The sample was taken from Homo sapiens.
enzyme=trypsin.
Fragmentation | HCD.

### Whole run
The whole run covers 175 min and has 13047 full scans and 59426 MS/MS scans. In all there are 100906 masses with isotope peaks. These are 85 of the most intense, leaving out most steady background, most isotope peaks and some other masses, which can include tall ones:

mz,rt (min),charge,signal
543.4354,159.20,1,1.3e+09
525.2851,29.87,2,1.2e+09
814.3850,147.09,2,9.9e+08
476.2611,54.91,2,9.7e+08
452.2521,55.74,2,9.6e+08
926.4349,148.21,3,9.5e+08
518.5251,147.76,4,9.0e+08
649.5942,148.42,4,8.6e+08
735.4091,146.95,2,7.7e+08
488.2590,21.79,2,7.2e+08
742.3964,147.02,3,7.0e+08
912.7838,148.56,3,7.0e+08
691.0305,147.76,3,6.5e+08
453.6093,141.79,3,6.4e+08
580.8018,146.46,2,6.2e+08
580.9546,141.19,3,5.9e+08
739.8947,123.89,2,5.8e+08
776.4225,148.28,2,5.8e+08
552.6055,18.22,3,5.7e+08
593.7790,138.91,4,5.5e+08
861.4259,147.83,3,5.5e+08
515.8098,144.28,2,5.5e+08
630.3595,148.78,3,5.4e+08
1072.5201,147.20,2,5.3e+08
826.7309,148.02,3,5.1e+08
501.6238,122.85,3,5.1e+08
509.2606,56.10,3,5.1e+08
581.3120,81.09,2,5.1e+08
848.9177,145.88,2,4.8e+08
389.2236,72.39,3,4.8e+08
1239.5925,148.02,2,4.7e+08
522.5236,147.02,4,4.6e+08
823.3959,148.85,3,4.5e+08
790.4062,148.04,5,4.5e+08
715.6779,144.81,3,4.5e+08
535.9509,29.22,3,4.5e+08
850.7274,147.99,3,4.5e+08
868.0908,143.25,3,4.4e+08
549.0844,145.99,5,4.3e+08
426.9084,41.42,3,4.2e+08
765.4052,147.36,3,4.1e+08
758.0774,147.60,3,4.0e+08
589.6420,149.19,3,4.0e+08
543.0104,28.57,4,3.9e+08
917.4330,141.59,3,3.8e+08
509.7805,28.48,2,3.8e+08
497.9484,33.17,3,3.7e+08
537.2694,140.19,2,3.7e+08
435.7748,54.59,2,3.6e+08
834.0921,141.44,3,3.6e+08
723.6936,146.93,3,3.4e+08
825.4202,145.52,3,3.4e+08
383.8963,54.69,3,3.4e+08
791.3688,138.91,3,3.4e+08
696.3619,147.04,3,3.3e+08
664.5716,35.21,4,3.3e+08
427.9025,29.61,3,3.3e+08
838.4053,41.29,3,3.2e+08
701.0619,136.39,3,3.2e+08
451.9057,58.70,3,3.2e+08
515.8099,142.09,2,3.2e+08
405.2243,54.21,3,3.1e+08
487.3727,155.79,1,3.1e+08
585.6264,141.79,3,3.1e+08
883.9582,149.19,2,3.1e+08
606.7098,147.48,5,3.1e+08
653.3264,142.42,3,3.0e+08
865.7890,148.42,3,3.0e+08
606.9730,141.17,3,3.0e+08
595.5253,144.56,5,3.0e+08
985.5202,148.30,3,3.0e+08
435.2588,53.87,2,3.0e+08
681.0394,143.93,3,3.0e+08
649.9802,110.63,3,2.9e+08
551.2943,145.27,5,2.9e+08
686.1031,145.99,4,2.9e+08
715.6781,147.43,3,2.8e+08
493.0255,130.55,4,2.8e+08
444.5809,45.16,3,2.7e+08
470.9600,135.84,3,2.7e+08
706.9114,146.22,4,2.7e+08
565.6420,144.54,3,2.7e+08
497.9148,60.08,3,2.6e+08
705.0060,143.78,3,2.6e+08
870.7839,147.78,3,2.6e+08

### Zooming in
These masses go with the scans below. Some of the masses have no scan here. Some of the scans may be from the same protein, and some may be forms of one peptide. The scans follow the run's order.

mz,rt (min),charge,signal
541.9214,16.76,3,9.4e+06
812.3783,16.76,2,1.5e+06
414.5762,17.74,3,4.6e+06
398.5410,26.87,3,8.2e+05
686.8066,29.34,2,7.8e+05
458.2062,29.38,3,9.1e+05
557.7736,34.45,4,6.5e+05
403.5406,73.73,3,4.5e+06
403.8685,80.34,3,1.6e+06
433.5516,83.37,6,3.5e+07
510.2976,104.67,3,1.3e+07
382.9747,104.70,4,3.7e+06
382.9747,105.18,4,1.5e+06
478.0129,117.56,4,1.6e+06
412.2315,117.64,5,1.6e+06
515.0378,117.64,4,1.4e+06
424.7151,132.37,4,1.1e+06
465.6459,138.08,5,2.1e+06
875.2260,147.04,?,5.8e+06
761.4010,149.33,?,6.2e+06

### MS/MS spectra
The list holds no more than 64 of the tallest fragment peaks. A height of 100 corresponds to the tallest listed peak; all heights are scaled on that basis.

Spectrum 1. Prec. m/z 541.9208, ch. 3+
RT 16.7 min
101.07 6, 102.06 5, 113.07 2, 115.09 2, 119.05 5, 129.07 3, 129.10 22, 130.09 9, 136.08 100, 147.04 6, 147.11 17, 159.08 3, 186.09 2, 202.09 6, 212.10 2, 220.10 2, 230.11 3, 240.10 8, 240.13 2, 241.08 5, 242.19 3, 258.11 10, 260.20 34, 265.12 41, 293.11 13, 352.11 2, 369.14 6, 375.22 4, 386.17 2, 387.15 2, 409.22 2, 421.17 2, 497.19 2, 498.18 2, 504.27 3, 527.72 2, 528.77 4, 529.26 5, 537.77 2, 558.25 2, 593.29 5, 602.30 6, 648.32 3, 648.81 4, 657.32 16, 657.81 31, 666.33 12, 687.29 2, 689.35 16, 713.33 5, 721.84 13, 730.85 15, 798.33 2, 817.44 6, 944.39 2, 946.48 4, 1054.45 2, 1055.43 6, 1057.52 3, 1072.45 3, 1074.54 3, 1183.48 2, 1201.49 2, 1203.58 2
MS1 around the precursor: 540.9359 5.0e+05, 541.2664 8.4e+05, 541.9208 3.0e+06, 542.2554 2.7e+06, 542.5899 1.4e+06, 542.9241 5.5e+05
Top hit: YEQEQEKGQEDLK (0.99)
Protein: Translation initiation factor IF-2, mitochondrial (MTIF2, P46199)
Annotation: imm(Q) at 101.07; imm(E) at 102.06; y1-H2O at 129.10; y1-NH3 at 130.09; imm(Y) at 136.08; y1 at 147.11; int(GQ) at 186.09; int(EQ-CO) at 230.11; int(EQ-H2O) at 240.10; y2-H2O at 242.19; int(EQ) at 258.11; y2 at 260.20; a2 at 265.12; b2 at 293.11; int(EQE-H2O) at 369.14; y3 at 375.22; int(QEQ) at 386.17; int(EQE) at 387.15; y7^2 at 409.22; b3 at 421.17; y4 at 504.27; y9-H2O^2 at 528.77; y9-NH3^2 at 529.26; y9^2 at 537.77; y10-H2O^2 at 593.29; y10^2 at 602.30; y11-H2O^2 at 657.32; y11-NH3^2 at 657.81; y11^2 at 666.33; y6 at 689.35; y12-H2O^2 at 721.84; y12^2 at 730.85; y7 at 817.44; y8 at 946.48; y9-NH3 at 1057.52; y9 at 1074.54; y10 at 1203.58

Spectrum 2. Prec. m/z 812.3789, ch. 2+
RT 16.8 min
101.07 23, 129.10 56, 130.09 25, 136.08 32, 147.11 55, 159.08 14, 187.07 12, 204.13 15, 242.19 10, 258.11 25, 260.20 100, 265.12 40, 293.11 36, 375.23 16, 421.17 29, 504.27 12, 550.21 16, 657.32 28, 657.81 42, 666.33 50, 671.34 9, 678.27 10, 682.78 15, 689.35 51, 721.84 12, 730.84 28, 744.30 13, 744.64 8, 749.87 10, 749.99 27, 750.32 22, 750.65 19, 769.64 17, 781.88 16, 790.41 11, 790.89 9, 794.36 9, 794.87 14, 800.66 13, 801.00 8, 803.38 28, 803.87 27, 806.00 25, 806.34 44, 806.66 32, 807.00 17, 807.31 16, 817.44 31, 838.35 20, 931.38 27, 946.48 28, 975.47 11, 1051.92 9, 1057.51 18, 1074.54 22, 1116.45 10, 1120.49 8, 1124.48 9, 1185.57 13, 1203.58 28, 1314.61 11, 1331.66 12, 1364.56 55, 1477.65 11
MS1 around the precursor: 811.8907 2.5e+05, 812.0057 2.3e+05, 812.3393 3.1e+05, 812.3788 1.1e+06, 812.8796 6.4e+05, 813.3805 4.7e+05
Same neutral mass as scan 1, in a different charge state and at about the same time. The peaks in common include scan 1's y4, y6, y7, y8, y9, y10, y11^2 and y12^2.
Top hit: YEQEQEKGQEDLK (0.99)
Protein: Translation initiation factor IF-2, mitochondrial (MTIF2, P46199)
Annotation: imm(Q) at 101.07; y1-H2O at 129.10; y1-NH3 at 130.09; imm(Y) at 136.08; y1 at 147.11; y2-H2O at 242.19; int(EQ) at 258.11; y2 at 260.20; a2 at 265.12; b2 at 293.11; y3 at 375.23; b3 at 421.17; y4 at 504.27; b4 at 550.21; y11-H2O^2 at 657.32; y11-NH3^2 at 657.81; y11^2 at 666.33; y6-H2O at 671.34; b5 at 678.27; b11^2 at 682.78; y6 at 689.35; y12-H2O^2 at 721.84; y12^2 at 730.84; precursor-H2O^2 at 803.38; precursor-NH3^2 at 803.87; b6 at 807.31; y7 at 817.44; y8 at 946.48; y9-NH3 at 1057.51; y9 at 1074.54; b9 at 1120.49; y10-H2O at 1185.57; y10 at 1203.58; y11-NH3 at 1314.61; b11 at 1364.56; b12 at 1477.65

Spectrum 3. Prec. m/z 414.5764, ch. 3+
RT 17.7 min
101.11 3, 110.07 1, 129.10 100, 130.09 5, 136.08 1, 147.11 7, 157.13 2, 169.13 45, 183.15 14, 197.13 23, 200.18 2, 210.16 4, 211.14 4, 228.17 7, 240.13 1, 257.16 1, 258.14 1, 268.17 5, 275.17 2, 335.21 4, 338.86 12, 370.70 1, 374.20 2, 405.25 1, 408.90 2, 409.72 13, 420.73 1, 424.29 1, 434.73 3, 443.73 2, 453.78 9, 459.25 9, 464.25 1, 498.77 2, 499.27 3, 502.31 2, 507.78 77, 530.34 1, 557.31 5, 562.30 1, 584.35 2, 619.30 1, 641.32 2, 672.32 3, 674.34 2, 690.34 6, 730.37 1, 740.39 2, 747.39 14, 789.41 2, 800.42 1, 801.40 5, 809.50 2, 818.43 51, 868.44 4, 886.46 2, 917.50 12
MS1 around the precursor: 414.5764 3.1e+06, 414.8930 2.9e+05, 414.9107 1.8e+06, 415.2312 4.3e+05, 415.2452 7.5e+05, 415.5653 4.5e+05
Top hit: KVPVAGC[Carbamidomethyl]RVQK (0.99)
Protein: Translation initiation factor IF-2, mitochondrial (MTIF2, P46199)
Annotation: a1 at 101.11; y1-H2O at 129.10; y1-NH3 at 130.09; y1 at 147.11; int(VP-CO) at 169.13; int(VP) at 197.13; a2 at 200.18; b2-H2O at 210.16; b2-NH3 at 211.14; b2 at 228.17; y4-NH3^2 at 257.16; y2-NH3 at 258.14; b6-NH3^2 at 268.17; y2 at 275.17; y9^3 at 338.86; y6^2 at 374.20; precursor-NH3^3 at 408.90; y7^2 at 409.72; b4 at 424.29; y8^2 at 459.25; y9-NH3^2 at 499.27; y9^2 at 507.78; y4 at 530.34; y10^2 at 557.31; int(PVAGC[Carbamidomethyl]R) at 641.32; y6-NH3 at 730.37; y6 at 747.39; y7-NH3 at 801.40; y7 at 818.43; y8 at 917.50

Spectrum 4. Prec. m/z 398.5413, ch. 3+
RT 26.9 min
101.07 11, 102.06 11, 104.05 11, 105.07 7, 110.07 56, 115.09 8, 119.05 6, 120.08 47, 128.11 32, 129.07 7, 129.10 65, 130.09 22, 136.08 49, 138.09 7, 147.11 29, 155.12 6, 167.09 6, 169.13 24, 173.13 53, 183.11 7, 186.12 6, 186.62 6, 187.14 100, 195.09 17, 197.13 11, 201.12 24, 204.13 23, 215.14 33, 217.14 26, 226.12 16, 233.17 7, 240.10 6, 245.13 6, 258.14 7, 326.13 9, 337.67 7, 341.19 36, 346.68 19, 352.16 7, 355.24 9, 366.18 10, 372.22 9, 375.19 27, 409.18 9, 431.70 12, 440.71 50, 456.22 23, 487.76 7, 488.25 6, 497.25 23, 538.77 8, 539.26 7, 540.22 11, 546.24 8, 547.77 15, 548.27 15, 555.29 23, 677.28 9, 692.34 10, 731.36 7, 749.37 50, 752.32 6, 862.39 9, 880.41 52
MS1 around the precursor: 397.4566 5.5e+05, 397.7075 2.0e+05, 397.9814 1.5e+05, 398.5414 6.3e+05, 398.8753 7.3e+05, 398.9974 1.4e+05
Top hit: VTIMGHVDHGK (0.99)
Protein: Translation initiation factor IF-2, mitochondrial (MTIF2, P46199)
Annotation: imm(M) at 104.05; imm(H) at 110.07; y1-H2O at 129.10; y1-NH3 at 130.09; y1 at 147.11; int(GH-CO) at 167.09; a2 at 173.13; b2-H2O at 183.11; y2-H2O at 186.12; int(TI-CO) at 187.14; int(GH) at 195.09; int(TI-H2O) at 197.13; b2 at 201.12; y2 at 204.13; int(TI) at 215.14; int(IM-CO) at 217.14; int(IM) at 245.13; int(MGH) at 326.13; y6-H2O^2 at 337.67; y3 at 341.19; y6^2 at 346.68; int(HVD) at 352.16; y7-H2O^2 at 366.18; y7^2 at 375.19; int(GHVD) at 409.18; y8-H2O^2 at 431.70; y8^2 at 440.71; y4 at 456.22; y9-H2O^2 at 488.25; y9^2 at 497.25; y10-H2O^2 at 538.77; y10-NH3^2 at 539.26; y10^2 at 547.77; y10^2 M+1 at 548.27; y5 at 555.29; y6 at 692.34; y7-H2O at 731.36; y7 at 749.37; y8-H2O at 862.39; y8 at 880.41

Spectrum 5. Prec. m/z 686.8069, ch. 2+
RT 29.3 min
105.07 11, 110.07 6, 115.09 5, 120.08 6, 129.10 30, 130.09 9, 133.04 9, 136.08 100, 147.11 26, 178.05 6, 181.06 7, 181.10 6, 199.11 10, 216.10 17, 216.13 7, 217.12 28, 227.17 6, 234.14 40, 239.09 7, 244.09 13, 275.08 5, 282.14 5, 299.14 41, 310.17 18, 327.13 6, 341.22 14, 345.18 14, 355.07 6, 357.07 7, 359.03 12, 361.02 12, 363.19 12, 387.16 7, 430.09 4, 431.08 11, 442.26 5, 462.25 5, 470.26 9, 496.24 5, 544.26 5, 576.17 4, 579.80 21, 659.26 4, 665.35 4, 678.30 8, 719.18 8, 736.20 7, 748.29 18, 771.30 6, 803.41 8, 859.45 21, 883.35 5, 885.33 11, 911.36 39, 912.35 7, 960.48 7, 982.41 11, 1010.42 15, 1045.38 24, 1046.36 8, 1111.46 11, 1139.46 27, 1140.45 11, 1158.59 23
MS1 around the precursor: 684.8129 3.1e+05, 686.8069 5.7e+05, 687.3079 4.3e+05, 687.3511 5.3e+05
Top hit: RDDETMYVESK (0.99)
Protein: Actin-related protein 2/3 complex subunit 2 (ARPC2, O15144)
Annotation: y1-H2O at 129.10; y1-NH3 at 130.09; imm(Y) at 136.08; y1 at 147.11; y2-H2O at 216.13; y2-NH3 at 217.12; y2 at 234.14; y3-H2O at 345.18; y3 at 363.19; b3 at 387.16; y4 at 462.25; precursor-NH3^2 at 678.30; b6 at 748.29; a7 at 883.35; b7 at 911.36; b8 at 1010.42; b9 at 1139.46

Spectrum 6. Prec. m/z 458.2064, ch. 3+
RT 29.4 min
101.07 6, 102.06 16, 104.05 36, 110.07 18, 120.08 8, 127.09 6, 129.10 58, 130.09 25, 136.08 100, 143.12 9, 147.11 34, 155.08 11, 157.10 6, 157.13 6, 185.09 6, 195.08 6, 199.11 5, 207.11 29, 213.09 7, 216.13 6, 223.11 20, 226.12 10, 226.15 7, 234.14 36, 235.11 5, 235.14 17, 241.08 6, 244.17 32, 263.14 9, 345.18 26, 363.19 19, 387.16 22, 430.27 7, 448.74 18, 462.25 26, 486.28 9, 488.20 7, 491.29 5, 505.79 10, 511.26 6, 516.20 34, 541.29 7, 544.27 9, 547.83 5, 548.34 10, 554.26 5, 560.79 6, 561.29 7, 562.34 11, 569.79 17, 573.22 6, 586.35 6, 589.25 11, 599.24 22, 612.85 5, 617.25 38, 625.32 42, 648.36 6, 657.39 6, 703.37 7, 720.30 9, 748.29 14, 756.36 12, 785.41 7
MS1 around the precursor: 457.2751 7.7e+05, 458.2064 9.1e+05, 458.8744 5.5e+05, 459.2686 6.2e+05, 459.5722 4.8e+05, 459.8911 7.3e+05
The same neutral mass as scan 5, in a different charge state and at about the same time. Shared peaks include scan 5's b3, b6, y1, y2, y3 and y4.
Top hit: RDDETMYVESK (0.99)
Protein: Actin-related protein 2/3 complex subunit 2 (ARPC2, O15144)
Annotation: imm(E) at 102.06; imm(M) at 104.05; y1-H2O at 129.10; y1-NH3 at 130.09; imm(Y) at 136.08; y1 at 147.11; y2-H2O at 216.13; y2 at 234.14; int(YV-CO) at 235.14; int(YV) at 263.14; y3-H2O at 345.18; y3 at 363.19; b3 at 387.16; y4 at 462.25; b4 at 516.20; a5 at 589.25; b5-H2O at 599.24; b5 at 617.25; y5 at 625.32; a6 at 720.30; b6 at 748.29; y6 at 756.36

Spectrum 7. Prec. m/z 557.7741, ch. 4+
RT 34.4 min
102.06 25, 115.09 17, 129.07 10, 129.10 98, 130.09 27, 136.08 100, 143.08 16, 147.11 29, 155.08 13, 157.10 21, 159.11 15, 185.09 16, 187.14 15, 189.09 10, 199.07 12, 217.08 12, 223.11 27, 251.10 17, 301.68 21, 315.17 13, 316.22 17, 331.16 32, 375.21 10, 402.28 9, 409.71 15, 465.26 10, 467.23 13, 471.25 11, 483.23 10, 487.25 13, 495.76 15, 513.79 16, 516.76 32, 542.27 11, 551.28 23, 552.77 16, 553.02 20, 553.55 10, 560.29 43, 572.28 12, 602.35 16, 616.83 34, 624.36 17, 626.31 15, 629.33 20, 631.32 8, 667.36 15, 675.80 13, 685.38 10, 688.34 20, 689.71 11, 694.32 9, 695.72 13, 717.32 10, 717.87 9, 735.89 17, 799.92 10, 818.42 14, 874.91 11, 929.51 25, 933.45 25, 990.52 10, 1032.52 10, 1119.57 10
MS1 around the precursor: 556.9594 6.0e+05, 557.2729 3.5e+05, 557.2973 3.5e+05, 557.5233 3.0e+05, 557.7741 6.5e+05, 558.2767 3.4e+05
Top hit: YSVKDKEDTQVDSEARPMK with an M+2 precursor (0.99)
Protein: Neural cell adhesion molecule L1 (L1CAM, P32004)
Annotation: imm(E) at 102.06; y1-H2O at 129.10; y1-NH3 at 130.09; imm(Y) at 136.08; y1 at 147.11; a2 at 223.11; b2 at 251.10; y5^2 at 301.68; y3 at 375.21; y7^2 at 409.71; y8^2 at 467.23; b8^2 at 483.23; y9^2 at 516.76; precursor-H2O^4 at 552.77; precursor-NH3^4 at 553.02; y10-NH3^2 at 572.28; y5 at 602.35; y16^3 at 626.31; y11^2 at 631.32; y18^3 at 688.34; y7 at 818.42; y15^2 at 874.91; y8 at 933.45; y9 at 1032.52

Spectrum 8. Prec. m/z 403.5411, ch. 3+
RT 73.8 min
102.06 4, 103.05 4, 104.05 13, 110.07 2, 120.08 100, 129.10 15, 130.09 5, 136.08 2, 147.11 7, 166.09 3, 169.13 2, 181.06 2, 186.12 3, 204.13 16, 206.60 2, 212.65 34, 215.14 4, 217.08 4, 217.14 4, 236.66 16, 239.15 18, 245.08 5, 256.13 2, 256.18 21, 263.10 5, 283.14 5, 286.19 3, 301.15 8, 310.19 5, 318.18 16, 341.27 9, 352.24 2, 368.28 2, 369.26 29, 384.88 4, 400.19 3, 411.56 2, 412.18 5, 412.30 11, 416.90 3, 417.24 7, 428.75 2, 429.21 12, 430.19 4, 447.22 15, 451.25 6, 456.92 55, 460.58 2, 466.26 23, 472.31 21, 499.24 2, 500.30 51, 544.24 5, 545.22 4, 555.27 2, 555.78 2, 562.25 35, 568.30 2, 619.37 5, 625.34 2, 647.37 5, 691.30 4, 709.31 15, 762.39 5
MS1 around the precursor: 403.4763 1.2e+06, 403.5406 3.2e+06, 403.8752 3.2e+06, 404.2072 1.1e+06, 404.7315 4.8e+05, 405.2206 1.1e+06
Top hit: VRLMFDENGK (0.99)
Protein: Translation initiation factor IF-2, mitochondrial (MTIF2, P46199)
Annotation: imm(E) at 102.06; imm(M) at 104.05; b2-NH3^2 at 120.08; y1-H2O at 129.10; y1-NH3 at 130.09; y1 at 147.11; y2-H2O at 186.12; y2 at 204.13; int(DE-CO) at 217.08; b2-NH3 at 239.15; int(DE) at 245.08; b2 at 256.18; int(FD) at 263.10; y3-NH3 at 301.15; y3 at 318.18; a3 at 341.27; b3-NH3 at 352.24; b3 at 369.26; y4-H2O at 429.21; y4-NH3 at 430.19; y4 at 447.22; a4 at 472.31; b4 at 500.30; y5-H2O at 544.24; y5-NH3 at 545.22; y9^2 at 555.27; y5 at 562.25; a5 at 619.37; b5 at 647.37; y6-H2O at 691.30; y6 at 709.31; b6 at 762.39

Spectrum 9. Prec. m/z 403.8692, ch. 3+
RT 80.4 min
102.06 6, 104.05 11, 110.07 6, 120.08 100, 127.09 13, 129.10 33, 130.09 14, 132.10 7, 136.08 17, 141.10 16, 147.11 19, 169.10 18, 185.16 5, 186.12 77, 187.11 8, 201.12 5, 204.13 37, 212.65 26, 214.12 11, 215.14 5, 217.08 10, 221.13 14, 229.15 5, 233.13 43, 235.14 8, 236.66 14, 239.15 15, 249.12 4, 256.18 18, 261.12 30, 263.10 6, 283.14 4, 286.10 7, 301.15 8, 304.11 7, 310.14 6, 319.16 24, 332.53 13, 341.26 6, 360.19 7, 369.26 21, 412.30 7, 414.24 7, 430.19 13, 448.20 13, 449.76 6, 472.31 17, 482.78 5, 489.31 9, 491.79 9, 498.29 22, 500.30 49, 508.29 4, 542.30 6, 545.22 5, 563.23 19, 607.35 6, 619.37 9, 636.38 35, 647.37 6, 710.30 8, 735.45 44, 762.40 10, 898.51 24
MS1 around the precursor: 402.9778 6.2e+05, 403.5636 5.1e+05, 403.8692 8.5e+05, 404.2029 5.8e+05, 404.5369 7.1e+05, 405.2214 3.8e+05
Relative to scan 8, this peptide measures about 0.98 Da heavier. Shared peaks include that scan's b2, b3, b4, b5, b6, y1 and y2. Moved by the same mass: scan 8's y3 to 319.16, y4 to 448.20, y5 to 563.23, y6 to 710.30.
Top hit: VRLMFDEN[Deamidated]GK (0.99)
Protein: Translation initiation factor IF-2, mitochondrial (MTIF2, P46199)
Annotation: imm(E) at 102.06; imm(M) at 104.05; b2-NH3^2 at 120.08; y1-H2O at 129.10; y1-NH3 at 130.09; y1 at 147.11; y2-H2O at 186.12; y2-NH3 at 187.11; y2 at 204.13; b2-NH3 at 239.15; b2 at 256.18; y3-H2O at 301.15; y3 at 319.16; a3 at 341.26; b3 at 369.26; y4-H2O at 430.19; y4 at 448.20; a4 at 472.31; b4 at 500.30; y5-H2O at 545.22; y5 at 563.23; a5 at 619.37; b5 at 647.37; y6 at 710.30; b6 at 762.40

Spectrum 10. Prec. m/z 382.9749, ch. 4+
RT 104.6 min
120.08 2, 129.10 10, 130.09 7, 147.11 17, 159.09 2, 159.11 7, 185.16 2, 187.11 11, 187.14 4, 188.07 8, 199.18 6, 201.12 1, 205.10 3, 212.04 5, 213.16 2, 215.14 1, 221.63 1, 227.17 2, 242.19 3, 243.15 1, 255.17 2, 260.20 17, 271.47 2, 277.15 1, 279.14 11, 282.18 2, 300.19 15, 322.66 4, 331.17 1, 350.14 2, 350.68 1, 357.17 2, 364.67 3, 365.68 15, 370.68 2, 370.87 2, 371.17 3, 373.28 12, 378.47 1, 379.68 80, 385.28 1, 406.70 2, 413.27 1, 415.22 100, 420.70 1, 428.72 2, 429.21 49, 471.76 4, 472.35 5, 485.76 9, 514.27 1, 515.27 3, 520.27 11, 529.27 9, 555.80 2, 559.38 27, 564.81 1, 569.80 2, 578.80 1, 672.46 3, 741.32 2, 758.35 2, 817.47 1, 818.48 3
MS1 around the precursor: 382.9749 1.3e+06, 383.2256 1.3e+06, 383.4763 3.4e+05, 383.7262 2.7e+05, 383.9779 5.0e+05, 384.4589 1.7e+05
Top hit: RERDSNVLSVIIK (0.99)
Protein: Translation initiation factor IF-2, mitochondrial (MTIF2, P46199)
Annotation: y1-H2O at 129.10; y1-NH3 at 130.09; y1 at 147.11; int(SV-CO) at 159.11; int(VL-CO) at 185.16; int(SV) at 187.11; y3^2 at 187.14; int(II-CO) at 199.18; int(LS) at 201.12; int(VL) at 213.16; b3^2 at 221.63; int(II) at 227.17; y2-H2O at 242.19; y2 at 260.20; b4^2 at 279.14; int(VLS-H2O) at 282.18; int(VLS) at 300.19; b5^2 at 322.66; b6-H2O^2 at 370.68; b6-NH3^2 at 371.17; y3 at 373.28; precursor-H2O^4 at 378.47; b6^2 at 379.68; int(LSVI) at 413.27; b7-NH3^2 at 420.70; b7^2 at 429.21; y4 at 472.35; b8^2 at 485.76; b9-H2O^2 at 520.27; b9^2 at 529.27; y5 at 559.38; b10-H2O^2 at 569.80; b10^2 at 578.80; y6 at 672.46; b6-NH3 at 741.32; b6 at 758.35

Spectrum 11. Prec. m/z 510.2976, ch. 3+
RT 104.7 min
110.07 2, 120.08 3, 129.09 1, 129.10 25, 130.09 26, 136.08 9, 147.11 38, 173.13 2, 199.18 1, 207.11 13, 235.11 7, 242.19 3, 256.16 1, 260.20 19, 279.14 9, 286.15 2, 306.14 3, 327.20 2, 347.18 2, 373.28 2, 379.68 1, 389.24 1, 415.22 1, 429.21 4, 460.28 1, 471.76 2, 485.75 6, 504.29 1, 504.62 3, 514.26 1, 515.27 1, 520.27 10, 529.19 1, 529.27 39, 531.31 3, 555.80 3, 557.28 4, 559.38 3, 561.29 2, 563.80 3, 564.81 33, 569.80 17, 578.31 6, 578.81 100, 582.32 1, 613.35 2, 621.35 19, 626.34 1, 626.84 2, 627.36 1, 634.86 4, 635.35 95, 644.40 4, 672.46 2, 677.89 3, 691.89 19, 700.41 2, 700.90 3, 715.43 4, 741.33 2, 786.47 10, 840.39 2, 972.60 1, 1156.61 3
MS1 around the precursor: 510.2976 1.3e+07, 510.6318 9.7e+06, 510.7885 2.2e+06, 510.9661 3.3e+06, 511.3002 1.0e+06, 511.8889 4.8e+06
The same neutral mass as scan 10, at another charge and at about the same time. Shared peaks include that scan's b8^2, b9^2, b10^2, y1, y2, y3, y5 and y6.
Top hit: RERDSNVLSVIIK (0.99)
Protein: Translation initiation factor IF-2, mitochondrial (MTIF2, P46199)
Annotation: y1-H2O at 129.10; y1-NH3 at 130.09; y1 at 147.11; y2-H2O at 242.19; y2 at 260.20; b4^2 at 279.14; b2 at 286.15; int(NVL) at 327.20; y3 at 373.28; b6^2 at 379.68; b7^2 at 429.21; b8^2 at 485.75; precursor-H2O^3 at 504.29; precursor-NH3^3 at 504.62; b9-H2O^2 at 520.27; b9^2 at 529.27; b4 at 557.28; y5 at 559.38; b10-H2O^2 at 569.80; b10^2 at 578.81; b11-H2O^2 at 626.34; b11-NH3^2 at 626.84; b11^2 at 635.35; y6 at 672.46; y12-H2O^2 at 677.89; b12^2 at 691.89; b6-NH3 at 741.33; b7-NH3 at 840.39; y9 at 972.60; b10 at 1156.61

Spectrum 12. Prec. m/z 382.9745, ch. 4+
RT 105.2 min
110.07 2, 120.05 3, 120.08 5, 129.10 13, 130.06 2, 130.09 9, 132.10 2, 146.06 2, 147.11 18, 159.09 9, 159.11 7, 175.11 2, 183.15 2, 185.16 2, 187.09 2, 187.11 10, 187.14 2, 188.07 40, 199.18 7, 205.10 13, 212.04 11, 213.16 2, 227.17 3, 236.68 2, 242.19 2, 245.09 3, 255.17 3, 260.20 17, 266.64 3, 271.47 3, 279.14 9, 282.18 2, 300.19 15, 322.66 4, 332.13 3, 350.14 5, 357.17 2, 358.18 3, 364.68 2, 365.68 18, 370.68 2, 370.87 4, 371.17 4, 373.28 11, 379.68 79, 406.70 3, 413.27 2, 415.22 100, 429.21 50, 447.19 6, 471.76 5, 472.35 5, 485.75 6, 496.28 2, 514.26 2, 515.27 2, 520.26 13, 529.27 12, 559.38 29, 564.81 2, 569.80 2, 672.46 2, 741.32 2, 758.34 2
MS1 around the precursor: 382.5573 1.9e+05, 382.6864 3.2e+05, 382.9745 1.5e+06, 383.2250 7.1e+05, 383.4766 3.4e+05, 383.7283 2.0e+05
The same precursor as scan 10. Shared peaks include scan 10's b9^2, y1, y2, y3, y3^2, y4, y5 and y6.
Top hit: RERDSNVLSVIIK (0.99)
Protein: Translation initiation factor IF-2, mitochondrial (MTIF2, P46199)
Annotation: y1-H2O at 129.10; y1-NH3 at 130.09; y1 at 147.11; int(SV-CO) at 159.11; int(VL-CO) at 185.16; int(SV) at 187.11; y3^2 at 187.14; int(II-CO) at 199.18; int(VL) at 213.16; int(II) at 227.17; y4^2 at 236.68; y2-H2O at 242.19; y2 at 260.20; b4^2 at 279.14; int(VLS-H2O) at 282.18; int(VLS) at 300.19; b5^2 at 322.66; b6-H2O^2 at 370.68; b6-NH3^2 at 371.17; y3 at 373.28; b6^2 at 379.68; int(LSVI) at 413.27; b7^2 at 429.21; y4 at 472.35; b8^2 at 485.75; b9-H2O^2 at 520.26; b9^2 at 529.27; y5 at 559.38; b10-H2O^2 at 569.80; y6 at 672.46; b6-NH3 at 741.32

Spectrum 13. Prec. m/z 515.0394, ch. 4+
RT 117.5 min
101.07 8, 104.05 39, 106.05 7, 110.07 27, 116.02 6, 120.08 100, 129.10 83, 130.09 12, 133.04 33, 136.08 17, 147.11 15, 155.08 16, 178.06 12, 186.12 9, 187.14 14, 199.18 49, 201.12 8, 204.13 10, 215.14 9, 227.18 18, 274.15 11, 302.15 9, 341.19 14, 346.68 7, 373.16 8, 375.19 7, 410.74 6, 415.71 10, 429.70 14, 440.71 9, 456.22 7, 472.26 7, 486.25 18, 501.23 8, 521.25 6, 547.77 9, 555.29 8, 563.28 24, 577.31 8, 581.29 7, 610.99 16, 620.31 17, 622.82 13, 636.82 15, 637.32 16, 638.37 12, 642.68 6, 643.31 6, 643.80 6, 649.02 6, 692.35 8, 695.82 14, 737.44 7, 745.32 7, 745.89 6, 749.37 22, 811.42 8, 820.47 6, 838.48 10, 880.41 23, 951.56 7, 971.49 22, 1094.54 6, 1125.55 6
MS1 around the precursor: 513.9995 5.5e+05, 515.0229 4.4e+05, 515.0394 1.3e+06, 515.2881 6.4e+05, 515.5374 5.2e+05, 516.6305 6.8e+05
Against scan 4, the neutral mass is about 863.53 Da heavier. The peaks in common include scan 4's y5, y6, y6^2, y7, y7^2, y8, y8^2 and y10^2.
Top hit: LLTPRSPVVTIMGHVDHGK (0.99)
Protein: Translation initiation factor IF-2, mitochondrial (MTIF2, P46199)
Annotation: imm(M) at 104.05; imm(H) at 110.07; y1-H2O at 129.10; y1-NH3 at 130.09; y1 at 147.11; y2-H2O at 186.12; a2 at 199.18; y2 at 204.13; b2 at 227.18; y3 at 341.19; y6^2 at 346.68; y7^2 at 375.19; y8^2 at 440.71; y4 at 456.22; y10^2 at 547.77; y5 at 555.29; y16^3 at 577.31; y17^3 at 610.99; y6 at 692.35; y7 at 749.37; y8 at 880.41; y10 at 1094.54

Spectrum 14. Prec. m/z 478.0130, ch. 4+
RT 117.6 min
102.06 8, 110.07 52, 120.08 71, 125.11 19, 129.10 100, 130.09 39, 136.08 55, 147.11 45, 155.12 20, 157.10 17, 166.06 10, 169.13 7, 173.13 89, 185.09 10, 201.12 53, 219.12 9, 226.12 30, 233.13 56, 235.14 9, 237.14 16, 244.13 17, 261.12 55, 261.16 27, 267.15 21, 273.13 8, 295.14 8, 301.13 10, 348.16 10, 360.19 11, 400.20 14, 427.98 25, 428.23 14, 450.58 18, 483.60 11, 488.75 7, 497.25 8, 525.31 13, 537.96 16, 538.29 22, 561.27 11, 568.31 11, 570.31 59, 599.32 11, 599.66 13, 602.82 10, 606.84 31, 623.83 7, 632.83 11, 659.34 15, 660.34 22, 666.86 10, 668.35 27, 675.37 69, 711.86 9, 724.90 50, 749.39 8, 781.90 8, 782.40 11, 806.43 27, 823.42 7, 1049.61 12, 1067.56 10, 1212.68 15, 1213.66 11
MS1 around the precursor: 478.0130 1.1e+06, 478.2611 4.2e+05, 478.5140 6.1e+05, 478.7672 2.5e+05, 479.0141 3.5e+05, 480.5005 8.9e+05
Top hit: LSPYVHYTFRVTAINK (0.99)
Protein: Neural cell adhesion molecule L1 (L1CAM, P32004)
Annotation: imm(H) at 110.07; imm(F) at 120.08; y1-H2O at 129.10; y1-NH3 at 130.09; imm(Y) at 136.08; y1 at 147.11; int(SP-CO) at 157.10; a2 at 173.13; int(SP) at 185.09; b2 at 201.12; int(PY-CO) at 233.13; int(VH) at 237.14; y2-NH3 at 244.13; int(PY) at 261.12; y2 at 261.16; int(HY-CO) at 273.13; int(HY) at 301.13; int(SPY) at 348.16; int(PYV) at 360.19; int(YVH) at 400.20; y14^4 at 427.98; y14^4 M+1 at 428.23; y11^3 at 450.58; y12^3 at 483.60; int(PYVH) at 497.25; y9^2 at 525.31; y13^3 at 537.96; y13^3 M+1 at 538.29; y14^3 at 570.31; y15^3 at 599.32; y15^3 M+1 at 599.66; y10^2 at 606.84; b10-H2O^2 at 623.83; b10^2 at 632.83; y11-NH3^2 at 666.86; y11^2 at 675.37; y12^2 at 724.90; y13^2 at 806.43; y9 at 1049.61; y10 at 1212.68

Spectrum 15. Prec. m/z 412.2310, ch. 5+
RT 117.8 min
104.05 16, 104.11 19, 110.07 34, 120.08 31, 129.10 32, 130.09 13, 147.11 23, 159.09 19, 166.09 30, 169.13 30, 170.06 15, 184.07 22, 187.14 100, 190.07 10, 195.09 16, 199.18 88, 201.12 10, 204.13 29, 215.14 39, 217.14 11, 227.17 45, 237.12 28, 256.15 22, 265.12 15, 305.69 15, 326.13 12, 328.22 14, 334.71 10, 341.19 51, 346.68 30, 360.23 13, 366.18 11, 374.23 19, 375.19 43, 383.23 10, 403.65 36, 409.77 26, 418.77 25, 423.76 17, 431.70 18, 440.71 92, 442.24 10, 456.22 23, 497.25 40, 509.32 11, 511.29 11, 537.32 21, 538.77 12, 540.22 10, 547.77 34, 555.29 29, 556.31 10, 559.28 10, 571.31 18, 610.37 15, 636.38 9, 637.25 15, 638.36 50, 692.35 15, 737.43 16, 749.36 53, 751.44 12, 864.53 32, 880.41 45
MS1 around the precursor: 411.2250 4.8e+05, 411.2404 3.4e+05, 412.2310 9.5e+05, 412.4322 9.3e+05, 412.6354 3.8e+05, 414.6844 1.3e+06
Same neutral mass as scan 13, in a different charge state and at about the same time. Recurring here: scan 13's y5, y6, y6^2, y7, y7^2, y8, y8^2 and y10^2.
Top hit: LLTPRSPVVTIMGHVDHGK (0.99)
Protein: Translation initiation factor IF-2, mitochondrial (MTIF2, P46199)
Annotation: imm(M) at 104.05; imm(H) at 110.07; y1-H2O at 129.10; y1-NH3 at 130.09; y1 at 147.11; int(LT-CO) at 187.14; int(GH) at 195.09; a2 at 199.18; int(VT) at 201.12; y2 at 204.13; int(LT) at 215.14; b2 at 227.17; int(MGH) at 326.13; b3 at 328.22; b6^2 at 334.71; y3 at 341.19; y6^2 at 346.68; y7-H2O^2 at 366.18; b7-H2O^2 at 374.23; y7^2 at 375.19; b7^2 at 383.23; b8-H2O^2 at 423.76; y8-H2O^2 at 431.70; y8^2 at 440.71; int(TPRS) at 442.24; y4 at 456.22; y9^2 at 497.25; y10-H2O^2 at 538.77; y10^2 at 547.77; y5 at 555.29; int(PRSPVV) at 636.38; y6 at 692.35; y7 at 749.36; b8 at 864.53; y8 at 880.41

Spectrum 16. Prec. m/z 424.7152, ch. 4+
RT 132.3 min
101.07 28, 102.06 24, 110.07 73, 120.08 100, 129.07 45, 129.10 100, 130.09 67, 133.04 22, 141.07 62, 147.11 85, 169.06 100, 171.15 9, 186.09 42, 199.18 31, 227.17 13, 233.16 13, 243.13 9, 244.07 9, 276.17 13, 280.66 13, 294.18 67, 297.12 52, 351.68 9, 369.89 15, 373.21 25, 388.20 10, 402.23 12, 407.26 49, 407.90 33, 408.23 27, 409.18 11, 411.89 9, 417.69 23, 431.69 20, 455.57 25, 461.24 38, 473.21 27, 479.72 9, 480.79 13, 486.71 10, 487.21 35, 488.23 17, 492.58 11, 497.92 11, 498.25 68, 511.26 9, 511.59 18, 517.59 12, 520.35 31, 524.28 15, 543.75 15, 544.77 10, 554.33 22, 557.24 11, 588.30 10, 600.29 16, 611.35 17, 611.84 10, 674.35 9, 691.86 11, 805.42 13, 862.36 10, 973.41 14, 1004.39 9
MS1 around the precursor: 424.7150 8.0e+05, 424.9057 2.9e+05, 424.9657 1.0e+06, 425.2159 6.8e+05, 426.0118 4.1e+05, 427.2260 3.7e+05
Top hit: EGQC[Carbamidomethyl]NFRFHILFK (0.99)
Protein: Neural cell adhesion molecule L1 (L1CAM, P32004)
Annotation: imm(Q) at 101.07; a1 at 102.06; imm(H) at 110.07; imm(F) at 120.08; y1-H2O at 129.10; y1-NH3 at 130.09; imm(C(cam)) at 133.04; y1 at 147.11; b2-H2O at 169.06; int(GQ) at 186.09; int(IL-CO) at 199.18; int(IL) at 227.17; y2-H2O at 276.17; y2 at 294.18; b3-H2O at 297.12; y8^3 at 369.89; y3 at 407.26; y9^3 at 407.90; y10^3 at 461.24; y7^2 at 480.79; y4 at 520.35; y8^2 at 554.33; int(FRFH) at 588.30; y9^2 at 611.35

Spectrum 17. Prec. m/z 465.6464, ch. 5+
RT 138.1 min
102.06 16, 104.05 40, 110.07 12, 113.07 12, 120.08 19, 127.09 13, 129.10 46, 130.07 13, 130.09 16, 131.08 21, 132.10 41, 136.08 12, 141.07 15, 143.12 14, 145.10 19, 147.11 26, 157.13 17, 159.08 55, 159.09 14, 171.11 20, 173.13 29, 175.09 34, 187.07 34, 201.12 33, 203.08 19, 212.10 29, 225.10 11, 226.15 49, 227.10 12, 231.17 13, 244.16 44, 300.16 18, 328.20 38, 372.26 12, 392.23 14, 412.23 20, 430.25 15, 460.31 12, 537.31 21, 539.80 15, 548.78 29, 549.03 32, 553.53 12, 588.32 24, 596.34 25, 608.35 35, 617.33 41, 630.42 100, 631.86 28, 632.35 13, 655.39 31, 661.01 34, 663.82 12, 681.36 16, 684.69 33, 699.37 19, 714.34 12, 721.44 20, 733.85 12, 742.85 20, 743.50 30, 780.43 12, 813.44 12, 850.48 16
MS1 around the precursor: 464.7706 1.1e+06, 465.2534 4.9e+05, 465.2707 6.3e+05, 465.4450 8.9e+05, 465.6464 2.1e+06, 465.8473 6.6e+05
Top hit: LGTAMSHEIRLMAEGAPKWPK with an M+1 precursor (0.99)
Protein: Neural cell adhesion molecule L1 (L1CAM, P32004)
Annotation: imm(E) at 102.06; imm(M) at 104.05; imm(H) at 110.07; y1-H2O at 129.10; y1-NH3 at 130.09; a2 at 143.12; y1 at 147.11; imm(W) at 159.09; b2 at 171.11; y2-H2O at 226.15; y2 at 244.16; y5^2 at 328.20; y7^2 at 392.23; y3-H2O at 412.23; y3 at 430.25; b10^2 at 548.78; y15^3 at 588.32; y16^3 at 617.33; y5 at 655.39; y17^3 at 661.01; y18^3 at 684.69; y14^2 at 813.44

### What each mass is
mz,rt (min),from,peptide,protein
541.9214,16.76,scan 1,YEQEQEKGQEDLK,MTIF2
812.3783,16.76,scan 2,YEQEQEKGQEDLK,MTIF2
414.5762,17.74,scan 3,KVPVAGC[Carbamidomethyl]RVQK,MTIF2
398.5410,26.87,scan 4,VTIMGHVDHGK,MTIF2
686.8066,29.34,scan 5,RDDETMYVESK,ARPC2
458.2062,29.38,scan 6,RDDETMYVESK,ARPC2
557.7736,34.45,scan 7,YSVKDKEDTQVDSEARPMK with an M+2 precursor,L1CAM
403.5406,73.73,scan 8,VRLMFDENGK,MTIF2
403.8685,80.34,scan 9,VRLMFDEN[Deamidated]GK,MTIF2
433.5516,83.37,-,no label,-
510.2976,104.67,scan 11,RERDSNVLSVIIK,MTIF2
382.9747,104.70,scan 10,RERDSNVLSVIIK,MTIF2
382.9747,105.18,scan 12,RERDSNVLSVIIK,MTIF2
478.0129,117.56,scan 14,LSPYVHYTFRVTAINK,L1CAM
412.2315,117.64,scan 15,LLTPRSPVVTIMGHVDHGK,MTIF2
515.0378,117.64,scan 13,LLTPRSPVVTIMGHVDHGK,MTIF2
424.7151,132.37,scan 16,EGQC[Carbamidomethyl]NFRFHILFK,L1CAM
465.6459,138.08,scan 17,LGTAMSHEIRLMAEGAPKWPK with an M+1 precursor,L1CAM
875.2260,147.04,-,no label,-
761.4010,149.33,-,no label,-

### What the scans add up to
- Scans 1, 2, 3, 4, 8, 9, 10, 11, 12, 13 and 15: 6 peptides of Translation initiation factor IF-2, mitochondrial (MTIF2, P46199). These scans cover residues 175-193, 396-405, 449-461, 509-521 and 640-650 of its 727 residues.
- Scans 7, 14, 16 and 17: 4 peptides of Neural cell adhesion molecule L1 (L1CAM, P32004). These scans cover residues 120-140, 679-694, 1040-1052 and 1151-1169 of its 1257 residues.